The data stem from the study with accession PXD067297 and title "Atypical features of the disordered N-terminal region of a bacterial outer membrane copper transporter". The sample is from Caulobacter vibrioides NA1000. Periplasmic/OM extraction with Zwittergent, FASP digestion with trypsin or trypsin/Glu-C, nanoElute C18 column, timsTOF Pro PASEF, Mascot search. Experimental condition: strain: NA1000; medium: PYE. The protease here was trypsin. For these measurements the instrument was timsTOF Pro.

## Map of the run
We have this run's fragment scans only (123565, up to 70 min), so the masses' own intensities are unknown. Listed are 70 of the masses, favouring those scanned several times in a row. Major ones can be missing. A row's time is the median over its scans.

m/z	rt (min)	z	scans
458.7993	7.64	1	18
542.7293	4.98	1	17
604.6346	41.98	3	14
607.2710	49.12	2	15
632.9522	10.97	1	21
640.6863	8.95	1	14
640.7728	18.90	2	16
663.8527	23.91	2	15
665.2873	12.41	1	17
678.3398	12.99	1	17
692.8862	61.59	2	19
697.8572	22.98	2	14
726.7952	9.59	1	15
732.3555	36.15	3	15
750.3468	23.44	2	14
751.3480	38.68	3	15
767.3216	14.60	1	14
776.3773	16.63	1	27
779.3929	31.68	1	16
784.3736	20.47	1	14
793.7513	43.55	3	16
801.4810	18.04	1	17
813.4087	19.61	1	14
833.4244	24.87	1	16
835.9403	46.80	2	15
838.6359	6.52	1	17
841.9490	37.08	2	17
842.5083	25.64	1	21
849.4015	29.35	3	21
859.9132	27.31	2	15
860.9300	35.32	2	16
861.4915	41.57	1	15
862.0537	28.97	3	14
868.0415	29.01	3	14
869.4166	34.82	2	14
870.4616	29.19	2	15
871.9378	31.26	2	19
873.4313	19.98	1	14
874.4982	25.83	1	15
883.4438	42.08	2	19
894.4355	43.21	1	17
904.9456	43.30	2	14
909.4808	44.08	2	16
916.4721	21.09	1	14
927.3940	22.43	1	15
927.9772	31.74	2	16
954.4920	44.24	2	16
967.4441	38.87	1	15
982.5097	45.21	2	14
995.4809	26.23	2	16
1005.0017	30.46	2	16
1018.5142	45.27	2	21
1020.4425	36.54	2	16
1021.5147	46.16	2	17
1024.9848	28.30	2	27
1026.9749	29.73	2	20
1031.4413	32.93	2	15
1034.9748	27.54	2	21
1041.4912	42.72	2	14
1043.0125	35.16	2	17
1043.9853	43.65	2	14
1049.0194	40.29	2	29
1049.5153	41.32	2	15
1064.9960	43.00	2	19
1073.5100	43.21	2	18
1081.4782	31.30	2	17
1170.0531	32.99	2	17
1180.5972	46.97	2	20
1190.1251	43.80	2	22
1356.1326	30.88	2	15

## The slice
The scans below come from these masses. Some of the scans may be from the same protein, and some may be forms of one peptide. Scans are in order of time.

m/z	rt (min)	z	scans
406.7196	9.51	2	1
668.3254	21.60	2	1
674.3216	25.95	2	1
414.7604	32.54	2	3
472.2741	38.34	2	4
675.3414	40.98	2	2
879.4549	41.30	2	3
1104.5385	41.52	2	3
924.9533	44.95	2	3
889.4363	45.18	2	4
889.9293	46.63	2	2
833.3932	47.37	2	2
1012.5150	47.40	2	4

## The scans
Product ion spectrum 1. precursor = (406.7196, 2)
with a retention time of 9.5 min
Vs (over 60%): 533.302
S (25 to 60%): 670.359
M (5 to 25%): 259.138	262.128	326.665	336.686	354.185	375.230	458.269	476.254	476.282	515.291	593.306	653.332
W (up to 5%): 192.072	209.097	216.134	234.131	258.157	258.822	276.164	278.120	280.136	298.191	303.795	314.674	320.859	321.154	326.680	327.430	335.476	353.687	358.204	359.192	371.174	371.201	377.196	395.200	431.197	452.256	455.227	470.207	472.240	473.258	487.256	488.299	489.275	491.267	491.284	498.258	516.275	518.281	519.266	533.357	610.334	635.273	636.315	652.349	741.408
Marked peaks: [(258.157, "y2-H2O"), (259.138, "y2-NH3"), (262.128, "b3-H2O"), (276.164, "y2"), (280.136, "b3"), (326.680, "y6-H2O^2"), (358.204, "y3-NH3"), (359.192, "int. GTVT"), (371.201, "y7^2"), (375.230, "y3"), (395.200, "int. HGTV"), (458.269, "y4-H2O"), (476.282, "y4"), (515.291, "y5-H2O"), (516.275, "y5-NH3"), (519.266, "b6-H2O"), (533.302, "y5"), (652.349, "y6-H2O"), (653.332, "y6-NH3"), (670.359, "y6"), (741.408, "y7")]
Candidate sequences:
1) AAHGTVTR (confidence 0.99)
Source protein: Isocitrate dehydrogenase [NADP] (CCNA_02607, A0A0H3C9I5)

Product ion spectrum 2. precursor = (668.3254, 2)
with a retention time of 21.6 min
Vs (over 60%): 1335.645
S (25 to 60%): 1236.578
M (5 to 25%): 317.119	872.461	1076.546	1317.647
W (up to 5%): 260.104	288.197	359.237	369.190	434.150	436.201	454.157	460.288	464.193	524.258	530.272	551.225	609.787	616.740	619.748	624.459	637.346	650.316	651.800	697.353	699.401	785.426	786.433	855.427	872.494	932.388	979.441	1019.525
Marked peaks: [(260.104, "b2"), (359.237, "y3"), (436.201, "a4"), (460.288, "y4"), (464.193, "b4"), (530.272, "y10-NH3^2"), (551.225, "b5"), (609.787, "y11-H2O^2"), (785.426, "y7"), (786.433, "y7 isotope"), (855.427, "y8-NH3"), (872.461, "y8"), (1019.525, "y9"), (1076.546, "y10"), (1236.578, "y11"), (1335.645, "precursor")]
Candidate sequences:
1) VC[Carbamidomethyl]GFSSTHTALR (confidence 0.99)
Source protein: DUF3052 domain-containing protein (CCNA_02657, A0A0H3CB58)

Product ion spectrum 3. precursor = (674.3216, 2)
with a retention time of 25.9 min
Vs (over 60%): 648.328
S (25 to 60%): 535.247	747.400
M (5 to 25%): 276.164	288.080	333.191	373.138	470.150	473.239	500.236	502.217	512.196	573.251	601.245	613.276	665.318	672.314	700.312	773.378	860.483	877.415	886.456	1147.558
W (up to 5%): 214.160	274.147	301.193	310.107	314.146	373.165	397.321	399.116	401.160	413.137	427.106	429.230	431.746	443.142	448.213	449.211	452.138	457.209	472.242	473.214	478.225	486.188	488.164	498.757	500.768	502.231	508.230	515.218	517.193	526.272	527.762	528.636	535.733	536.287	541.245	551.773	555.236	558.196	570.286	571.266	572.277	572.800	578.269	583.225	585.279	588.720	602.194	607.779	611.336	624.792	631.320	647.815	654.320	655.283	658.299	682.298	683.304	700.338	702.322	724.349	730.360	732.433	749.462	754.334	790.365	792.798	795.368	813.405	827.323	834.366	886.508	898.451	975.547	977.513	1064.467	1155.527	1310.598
Marked peaks: [(276.164, "y2"), (288.080, "int. GDD"), (333.191, "y3"), (373.138, "b4"), (448.213, "y4"), (470.150, "b5-H2O"), (488.164, "b5"), (535.247, "y5"), (573.251, "a6"), (583.225, "b6-H2O"), (601.245, "b6"), (648.328, "y6"), (665.318, "precursor-H2O^2"), (682.298, "b7-H2O"), (700.312, "b7"), (730.360, "y7-NH3"), (747.400, "y7"), (813.405, "b8"), (860.483, "y8"), (1147.558, "y11"), (1155.527, "b12-H2O")]
Candidate sequences:
1) AEGDDLVLSDGTR (confidence 0.99)
Source protein: DUF3052 domain-containing protein (CCNA_02657, A0A0H3CB58)

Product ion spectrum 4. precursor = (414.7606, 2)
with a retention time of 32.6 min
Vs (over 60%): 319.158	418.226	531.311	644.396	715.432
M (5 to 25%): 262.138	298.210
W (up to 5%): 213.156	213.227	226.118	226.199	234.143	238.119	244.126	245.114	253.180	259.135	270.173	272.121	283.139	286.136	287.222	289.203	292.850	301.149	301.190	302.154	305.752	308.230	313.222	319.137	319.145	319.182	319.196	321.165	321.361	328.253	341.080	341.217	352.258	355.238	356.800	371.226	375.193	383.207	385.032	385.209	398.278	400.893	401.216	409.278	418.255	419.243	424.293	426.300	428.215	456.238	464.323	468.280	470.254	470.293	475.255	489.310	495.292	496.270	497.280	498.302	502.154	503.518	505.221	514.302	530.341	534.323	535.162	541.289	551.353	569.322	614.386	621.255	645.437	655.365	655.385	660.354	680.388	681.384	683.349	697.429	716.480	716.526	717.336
Marked peaks: [(244.126, "y2-H2O"), (245.114, "y2-NH3"), (262.138, "y2"), (272.121, "int. VGD"), (298.210, "b3"), (301.149, "y3-H2O"), (319.158, "y3"), (418.226, "y4"), (531.311, "y5"), (644.396, "y6"), (697.429, "y7-H2O"), (715.432, "y7")]
Candidate sequences:
1) LALLVGDK (confidence 0.99)
Source protein: Isocitrate dehydrogenase [NADP] (CCNA_02607, A0A0H3C9I5)

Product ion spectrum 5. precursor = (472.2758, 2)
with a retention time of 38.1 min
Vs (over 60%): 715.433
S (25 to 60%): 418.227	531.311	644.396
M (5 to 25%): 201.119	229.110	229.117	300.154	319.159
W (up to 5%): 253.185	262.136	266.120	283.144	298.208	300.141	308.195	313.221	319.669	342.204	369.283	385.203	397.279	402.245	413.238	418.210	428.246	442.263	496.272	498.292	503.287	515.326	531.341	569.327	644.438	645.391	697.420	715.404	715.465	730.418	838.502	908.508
Against scan 4, this peptide measures about 115.03 Da heavier. Shared peaks include that scan's y2, y3, y4, y5, y6 and y7. Moved by the same mass: that scan's b3 to 413.238 (b4 here).
Marked peaks: [(201.119, "a2"), (229.117, "b2"), (262.136, "y2"), (298.208, "int. LAL"), (300.154, "b3"), (319.159, "y3"), (385.203, "int. LVGD"), (397.279, "int. ALLV"), (413.238, "b4"), (418.227, "y4"), (531.311, "y5"), (644.396, "y6"), (697.420, "y7-H2O"), (715.433, "y7")]
Candidate sequences:
1) DLALLVGDK (confidence 0.99)
Source protein: Isocitrate dehydrogenase [NADP] (CCNA_02607, A0A0H3C9I5)

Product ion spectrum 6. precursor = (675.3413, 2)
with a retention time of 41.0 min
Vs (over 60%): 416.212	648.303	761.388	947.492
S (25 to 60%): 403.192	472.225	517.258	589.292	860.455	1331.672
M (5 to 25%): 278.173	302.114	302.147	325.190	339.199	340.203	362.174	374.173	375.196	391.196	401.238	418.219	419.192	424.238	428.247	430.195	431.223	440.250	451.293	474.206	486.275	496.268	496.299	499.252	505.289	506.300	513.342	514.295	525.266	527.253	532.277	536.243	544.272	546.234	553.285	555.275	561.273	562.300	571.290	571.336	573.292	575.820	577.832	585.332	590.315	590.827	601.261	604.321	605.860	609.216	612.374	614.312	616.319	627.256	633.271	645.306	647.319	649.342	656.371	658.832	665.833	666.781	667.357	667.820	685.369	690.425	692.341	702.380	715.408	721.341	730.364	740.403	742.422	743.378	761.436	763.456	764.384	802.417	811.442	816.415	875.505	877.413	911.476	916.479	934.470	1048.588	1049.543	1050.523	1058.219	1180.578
Marked peaks: [(401.238, "int. TSVL"), (416.212, "y4"), (419.192, "int. MTSV"), (472.225, "b5-H2O"), (499.252, "y5-H2O"), (517.258, "y5"), (571.290, "b6-H2O"), (589.292, "b6"), (648.303, "y6"), (702.380, "b7"), (743.378, "y7-H2O"), (761.388, "y7"), (860.455, "y8"), (916.479, "b9-H2O"), (934.470, "b9"), (947.492, "y9")]
Candidate sequences:
1) GLMTSVLMTPDGK (confidence 0.99)
Source protein: Isocitrate dehydrogenase [NADP] (CCNA_02607, A0A0H3C9I5)

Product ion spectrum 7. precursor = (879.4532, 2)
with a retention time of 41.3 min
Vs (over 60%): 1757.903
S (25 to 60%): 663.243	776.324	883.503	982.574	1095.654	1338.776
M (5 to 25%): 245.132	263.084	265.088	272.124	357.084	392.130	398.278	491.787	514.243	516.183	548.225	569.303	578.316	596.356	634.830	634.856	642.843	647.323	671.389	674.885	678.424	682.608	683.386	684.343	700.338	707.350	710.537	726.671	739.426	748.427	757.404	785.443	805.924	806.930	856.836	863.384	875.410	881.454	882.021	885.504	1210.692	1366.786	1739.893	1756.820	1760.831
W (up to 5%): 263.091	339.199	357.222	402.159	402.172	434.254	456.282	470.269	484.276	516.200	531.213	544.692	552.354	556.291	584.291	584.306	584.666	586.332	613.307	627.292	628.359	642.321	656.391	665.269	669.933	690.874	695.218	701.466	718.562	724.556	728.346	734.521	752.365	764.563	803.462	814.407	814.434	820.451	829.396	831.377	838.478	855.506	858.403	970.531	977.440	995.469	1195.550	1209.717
Marked peaks: [(263.084, "y2"), (272.124, "int. DGV"), (392.130, "y3"), (398.278, "b4"), (491.787, "b10^2"), (548.225, "y5"), (552.354, "b6"), (663.243, "y6"), (674.885, "b14-H2O^2"), (683.386, "b7"), (748.427, "b15^2"), (776.324, "y7"), (805.924, "b16^2"), (814.407, "y16-NH3^2"), (855.506, "a9"), (875.410, "y8"), (883.503, "b9"), (982.574, "b10"), (1095.654, "b11"), (1210.692, "b12"), (1338.776, "a14"), (1366.786, "b14"), (1757.903, "precursor")]
Candidate sequences:
1) LGVKPGMTVVIDGVEDE (confidence 0.99)
Source protein: DUF3052 domain-containing protein (CCNA_02657, A0A0H3CB58)

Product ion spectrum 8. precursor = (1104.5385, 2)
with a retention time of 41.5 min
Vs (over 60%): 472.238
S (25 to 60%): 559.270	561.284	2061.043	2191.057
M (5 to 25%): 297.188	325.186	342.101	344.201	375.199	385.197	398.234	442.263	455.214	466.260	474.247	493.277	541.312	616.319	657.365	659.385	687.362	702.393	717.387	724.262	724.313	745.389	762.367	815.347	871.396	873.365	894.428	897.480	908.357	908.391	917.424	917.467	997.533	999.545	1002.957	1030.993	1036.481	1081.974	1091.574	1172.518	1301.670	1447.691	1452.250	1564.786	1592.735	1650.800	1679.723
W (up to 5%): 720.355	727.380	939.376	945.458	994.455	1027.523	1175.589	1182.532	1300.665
Marked peaks: [(325.186, "int. PNL"), (442.263, "b5"), (455.214, "y4-NH3"), (472.238, "y4"), (559.270, "y5"), (616.319, "b7"), (687.362, "b8"), (908.391, "y8"), (999.545, "a12"), (1027.523, "b12"), (1300.665, "b15"), (1592.735, "y16")]
Candidate sequences:
1) AGVLTSSAGPSVSSVYDASPNLE (confidence 0.90)
Source protein: Glucosamine-6-phosphate deaminase (CCNA_00453, A0A0H3C5F8)

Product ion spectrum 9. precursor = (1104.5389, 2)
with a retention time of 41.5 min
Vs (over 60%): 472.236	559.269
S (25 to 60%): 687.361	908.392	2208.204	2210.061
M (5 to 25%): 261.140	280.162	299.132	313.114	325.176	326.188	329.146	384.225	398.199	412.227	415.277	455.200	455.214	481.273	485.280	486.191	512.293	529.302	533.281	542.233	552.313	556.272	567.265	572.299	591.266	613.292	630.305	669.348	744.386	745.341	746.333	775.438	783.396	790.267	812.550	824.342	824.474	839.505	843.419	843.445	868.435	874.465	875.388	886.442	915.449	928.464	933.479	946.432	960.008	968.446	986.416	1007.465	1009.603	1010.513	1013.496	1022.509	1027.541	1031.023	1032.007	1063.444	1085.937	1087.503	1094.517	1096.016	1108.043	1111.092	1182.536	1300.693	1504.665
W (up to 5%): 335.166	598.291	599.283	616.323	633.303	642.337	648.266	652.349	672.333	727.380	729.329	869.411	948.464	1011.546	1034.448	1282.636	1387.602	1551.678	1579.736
Same precursor as scan 8 and at about the same time. Recurring here: scan 8's b7, b8, b12, b15, y4, y5 and y8.
Marked peaks: [(261.140, "y2"), (299.132, "int. SPN"), (455.214, "y4-NH3"), (472.236, "y4"), (529.302, "b6"), (542.233, "y5-NH3"), (559.269, "y5"), (613.292, "y6-NH3"), (616.323, "b7"), (630.305, "y6"), (669.348, "b8-H2O"), (687.361, "b8"), (744.386, "b9"), (745.341, "y7"), (908.392, "y8"), (928.464, "b11"), (1007.465, "y9"), (1027.541, "b12"), (1094.517, "y10"), (1096.016, "precursor-NH3^2"), (1282.636, "b15-H2O"), (1300.693, "b15"), (1504.665, "y15-NH3")]
Candidate sequences:
1) AGVLTSSAGPSVSSVYDASPNLE (confidence 0.99)
Source protein: Glucosamine-6-phosphate deaminase (CCNA_00453, A0A0H3C5F8)

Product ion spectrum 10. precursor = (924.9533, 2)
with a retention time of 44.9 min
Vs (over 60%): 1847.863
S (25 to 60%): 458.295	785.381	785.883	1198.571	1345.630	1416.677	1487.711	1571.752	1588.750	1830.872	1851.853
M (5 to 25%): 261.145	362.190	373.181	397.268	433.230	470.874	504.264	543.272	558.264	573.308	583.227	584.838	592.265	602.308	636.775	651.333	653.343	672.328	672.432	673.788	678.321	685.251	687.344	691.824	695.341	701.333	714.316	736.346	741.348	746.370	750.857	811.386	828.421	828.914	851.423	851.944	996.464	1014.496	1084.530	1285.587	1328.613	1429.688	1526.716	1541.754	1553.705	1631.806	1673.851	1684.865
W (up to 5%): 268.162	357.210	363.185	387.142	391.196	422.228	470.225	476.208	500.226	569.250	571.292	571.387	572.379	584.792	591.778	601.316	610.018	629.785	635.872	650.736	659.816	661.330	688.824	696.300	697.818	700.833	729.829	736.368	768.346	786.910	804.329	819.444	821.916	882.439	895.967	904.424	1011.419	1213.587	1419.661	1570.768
Marked peaks: [(261.145, "y2"), (357.210, "int. KLD"), (362.190, "y3"), (391.196, "int. FAAT"), (433.230, "y4"), (504.264, "y5"), (543.272, "b5"), (651.333, "y6"), (768.346, "b7-NH3"), (785.381, "b7"), (785.883, "b15-H2O^2"), (851.423, "b16^2"), (996.464, "b9-NH3"), (1084.530, "b10"), (1198.571, "b11"), (1328.613, "b12-NH3"), (1345.630, "b12"), (1416.677, "b13"), (1487.711, "b14"), (1570.768, "b15-H2O"), (1571.752, "b15-NH3"), (1588.750, "b15")]
Candidate sequences:
1) AKLDDNQDLANFAATLE (confidence 0.99)
Source protein: Isocitrate dehydrogenase [NADP] (CCNA_02607, A0A0H3C9I5)

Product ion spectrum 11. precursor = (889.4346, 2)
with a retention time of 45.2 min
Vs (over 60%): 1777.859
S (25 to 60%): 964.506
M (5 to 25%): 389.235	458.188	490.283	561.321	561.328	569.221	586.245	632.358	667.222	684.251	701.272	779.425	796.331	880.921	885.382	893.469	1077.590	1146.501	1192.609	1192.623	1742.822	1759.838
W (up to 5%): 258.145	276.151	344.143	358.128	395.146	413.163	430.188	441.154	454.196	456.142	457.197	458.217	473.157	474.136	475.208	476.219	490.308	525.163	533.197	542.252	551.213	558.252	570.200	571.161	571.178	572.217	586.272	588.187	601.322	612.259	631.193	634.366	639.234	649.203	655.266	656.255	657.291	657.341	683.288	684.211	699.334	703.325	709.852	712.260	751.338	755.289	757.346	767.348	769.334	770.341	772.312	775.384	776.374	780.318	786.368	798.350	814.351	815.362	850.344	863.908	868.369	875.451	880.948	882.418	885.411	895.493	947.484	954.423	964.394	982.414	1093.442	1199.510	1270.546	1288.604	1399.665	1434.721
Marked peaks: [(258.145, "y2-H2O"), (276.151, "y2"), (344.143, "b3"), (389.235, "y3"), (430.188, "a4"), (441.154, "b4-NH3"), (458.188, "b4"), (473.157, "int. DDNQ"), (490.283, "y4"), (558.252, "a5"), (561.321, "y5"), (569.221, "b5-NH3"), (586.245, "b5"), (632.358, "y6"), (684.251, "b6-NH3"), (701.272, "b6"), (775.384, "y14^2"), (779.425, "y7"), (814.351, "b7"), (868.369, "b8-NH3"), (875.451, "y8-H2O"), (880.921, "precursor-NH3^2"), (885.382, "b8"), (893.469, "y8"), (947.484, "y9-NH3"), (964.506, "y9"), (982.414, "b9-NH3"), (1077.590, "y10"), (1146.501, "b10"), (1192.623, "y11"), (1199.510, "b11-H2O"), (1270.546, "b12-H2O"), (1434.721, "y13"), (1777.859, "precursor")]
Candidate sequences:
1) LDDNQDLANFAATLEK (confidence 0.99)
Source protein: Isocitrate dehydrogenase [NADP] (CCNA_02607, A0A0H3C9I5)

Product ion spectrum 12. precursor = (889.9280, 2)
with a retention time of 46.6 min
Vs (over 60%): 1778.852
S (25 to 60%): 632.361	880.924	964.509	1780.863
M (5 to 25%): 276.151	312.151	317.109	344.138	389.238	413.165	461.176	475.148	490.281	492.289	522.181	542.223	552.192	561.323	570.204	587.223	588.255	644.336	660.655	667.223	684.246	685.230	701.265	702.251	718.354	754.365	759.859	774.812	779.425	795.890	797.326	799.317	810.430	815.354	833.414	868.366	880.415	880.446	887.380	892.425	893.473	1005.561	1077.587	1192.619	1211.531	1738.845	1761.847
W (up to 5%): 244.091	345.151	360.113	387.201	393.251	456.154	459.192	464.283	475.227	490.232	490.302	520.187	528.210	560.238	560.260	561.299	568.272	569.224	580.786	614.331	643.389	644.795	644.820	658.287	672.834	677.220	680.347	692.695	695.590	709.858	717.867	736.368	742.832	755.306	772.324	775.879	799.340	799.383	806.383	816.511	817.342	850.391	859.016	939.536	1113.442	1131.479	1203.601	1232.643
Compared with scan 11, this peptide measures about 0.99 Da heavier. Recurring here: scan 11's y4, y5, y6, y7, y8, y9, y10 and y11. Shifted by that mass, divided by the ion's charge: that scan's b5 to 587.223, b6 to 702.251, b7 to 815.354, y14^2 to 775.879.
Marked peaks: [(276.151, "y2"), (389.238, "y3"), (490.281, "y4"), (561.323, "y5"), (569.224, "b5-H2O"), (570.204, "b5-NH3"), (587.223, "b5"), (632.361, "y6"), (684.246, "b6-H2O"), (685.230, "b6-NH3"), (702.251, "b6"), (718.354, "y13^2"), (775.879, "y14^2"), (779.425, "y7"), (797.326, "b7-H2O"), (815.354, "b7"), (868.366, "b8-H2O"), (880.924, "precursor-H2O^2"), (893.473, "y8"), (964.509, "y9"), (1077.587, "y10"), (1192.619, "y11")]
Candidate sequences:
1) LDDNQ[Deamidated]DLANFAATLEK (confidence 0.60)
2) LDDN[Deamidated]QDLANFAATLEK (confidence 0.40)
The doubt is over which residue is modified.
Source protein: Isocitrate dehydrogenase [NADP] (CCNA_02607, A0A0H3C9I5)

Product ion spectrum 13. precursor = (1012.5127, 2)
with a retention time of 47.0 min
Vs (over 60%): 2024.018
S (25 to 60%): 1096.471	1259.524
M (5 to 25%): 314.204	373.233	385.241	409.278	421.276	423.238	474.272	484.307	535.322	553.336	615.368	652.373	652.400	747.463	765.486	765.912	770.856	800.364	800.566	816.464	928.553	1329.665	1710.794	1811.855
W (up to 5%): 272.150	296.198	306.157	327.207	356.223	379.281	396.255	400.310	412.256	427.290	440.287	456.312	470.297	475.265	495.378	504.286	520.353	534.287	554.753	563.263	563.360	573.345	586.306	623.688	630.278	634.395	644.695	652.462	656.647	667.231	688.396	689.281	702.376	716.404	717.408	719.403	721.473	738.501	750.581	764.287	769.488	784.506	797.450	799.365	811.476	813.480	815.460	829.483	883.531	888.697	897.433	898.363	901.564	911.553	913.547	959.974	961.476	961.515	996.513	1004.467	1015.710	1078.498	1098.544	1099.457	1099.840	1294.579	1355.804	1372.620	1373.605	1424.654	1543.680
Marked peaks: [(296.198, "b3-H2O"), (306.157, "y2"), (314.204, "b3"), (409.278, "b4-H2O"), (427.290, "b4"), (456.312, "a5"), (484.307, "b5"), (563.263, "y5"), (563.360, "b6-H2O"), (630.278, "y11^2"), (634.395, "b7-H2O"), (652.400, "b7"), (747.463, "b8-H2O"), (765.486, "b8"), (770.856, "y14^2"), (799.365, "y15^2"), (897.433, "y17-H2O^2"), (898.363, "y8"), (928.553, "b9"), (1096.471, "y10"), (1259.524, "y11"), (1372.620, "y12"), (1710.794, "y16"), (1811.855, "y17"), (2024.018, "precursor")]
Candidate sequences:
1) LVTLGPAIYPTGDYAADMR (confidence 0.99)
Source protein: 1-acyl-sn-glycerol-3-phosphate acyltransferase (CCNA_01977, A0A0H3C8N9)

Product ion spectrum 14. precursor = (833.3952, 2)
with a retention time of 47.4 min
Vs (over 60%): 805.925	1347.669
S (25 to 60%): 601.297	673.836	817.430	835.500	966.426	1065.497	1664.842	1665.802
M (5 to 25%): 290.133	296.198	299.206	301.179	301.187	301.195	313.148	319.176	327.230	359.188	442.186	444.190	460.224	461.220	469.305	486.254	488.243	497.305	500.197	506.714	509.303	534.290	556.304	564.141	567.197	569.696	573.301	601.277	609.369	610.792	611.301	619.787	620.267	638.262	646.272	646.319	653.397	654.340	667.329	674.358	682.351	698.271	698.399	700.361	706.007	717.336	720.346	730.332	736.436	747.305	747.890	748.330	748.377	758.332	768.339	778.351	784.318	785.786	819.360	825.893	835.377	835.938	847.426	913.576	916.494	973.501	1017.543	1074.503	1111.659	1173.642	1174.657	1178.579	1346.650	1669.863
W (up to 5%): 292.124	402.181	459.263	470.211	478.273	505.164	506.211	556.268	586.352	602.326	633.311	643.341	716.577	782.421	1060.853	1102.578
Marked peaks: [(292.124, "a3"), (470.211, "b5-H2O"), (506.211, "y4"), (573.301, "a6"), (601.297, "b6"), (620.267, "y5"), (673.836, "y12^2"), (682.351, "b7-H2O"), (700.361, "b7"), (748.330, "y6"), (819.360, "y7"), (847.426, "b8"), (966.426, "y8"), (1065.497, "y9"), (1178.579, "y10"), (1346.650, "y12")]
Candidate sequences:
1) DGFPALVFAQNDESR (confidence 0.99)
Source protein: Glucosamine-6-phosphate deaminase (CCNA_00453, A0A0H3C5F8)

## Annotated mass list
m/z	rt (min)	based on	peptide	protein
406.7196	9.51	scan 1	AAHGTVTR	Isocitrate dehydrogenase [NADP] (A0A0H3C9I5)
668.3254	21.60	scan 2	VC[Carbamidomethyl]GFSSTHTALR	DUF3052 domain-containing protein (A0A0H3CB58)
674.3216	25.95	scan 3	AEGDDLVLSDGTR	DUF3052 domain-containing protein (A0A0H3CB58)
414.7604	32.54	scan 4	LALLVGDK	Isocitrate dehydrogenase [NADP] (A0A0H3C9I5)
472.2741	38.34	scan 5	DLALLVGDK	Isocitrate dehydrogenase [NADP] (A0A0H3C9I5)
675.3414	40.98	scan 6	GLMTSVLMTPDGK	Isocitrate dehydrogenase [NADP] (A0A0H3C9I5)
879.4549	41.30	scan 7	LGVKPGMTVVIDGVEDE	DUF3052 domain-containing protein (A0A0H3CB58)
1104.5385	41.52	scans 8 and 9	AGVLTSSAGPSVSSVYDASPNLE	Glucosamine-6-phosphate deaminase (A0A0H3C5F8)
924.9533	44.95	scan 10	AKLDDNQDLANFAATLE	Isocitrate dehydrogenase [NADP] (A0A0H3C9I5)
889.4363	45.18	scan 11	LDDNQDLANFAATLEK	Isocitrate dehydrogenase [NADP] (A0A0H3C9I5)
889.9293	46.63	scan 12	LDDNQ[Deamidated]DLANFAATLEK (site uncertain)	Isocitrate dehydrogenase [NADP] (A0A0H3C9I5)
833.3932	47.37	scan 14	DGFPALVFAQNDESR	Glucosamine-6-phosphate deaminase (A0A0H3C5F8)
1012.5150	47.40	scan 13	LVTLGPAIYPTGDYAADMR	1-acyl-sn-glycerol-3-phosphate acyltransferase (A0A0H3C8N9)

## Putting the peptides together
- Scans 1, 4, 5, 6, 10, 11 and 12: 6 peptides of Isocitrate dehydrogenase [NADP] (CCNA_02607, A0A0H3C9I5). These scans cover residues 287-299, 305-312, 342-359 and 373-381 of its 403 residues.
- Scans 2, 3 and 7: 3 peptides of DUF3052 domain-containing protein (CCNA_02657, A0A0H3CB58). These scans cover residues 48-60, 85-101 and 180-191 of its 198 residues.
- Scans 8, 9 and 14: 2 peptides of Glucosamine-6-phosphate deaminase (CCNA_00453, A0A0H3C5F8). These scans cover residues 89-111 and 273-287 of its 363 residues.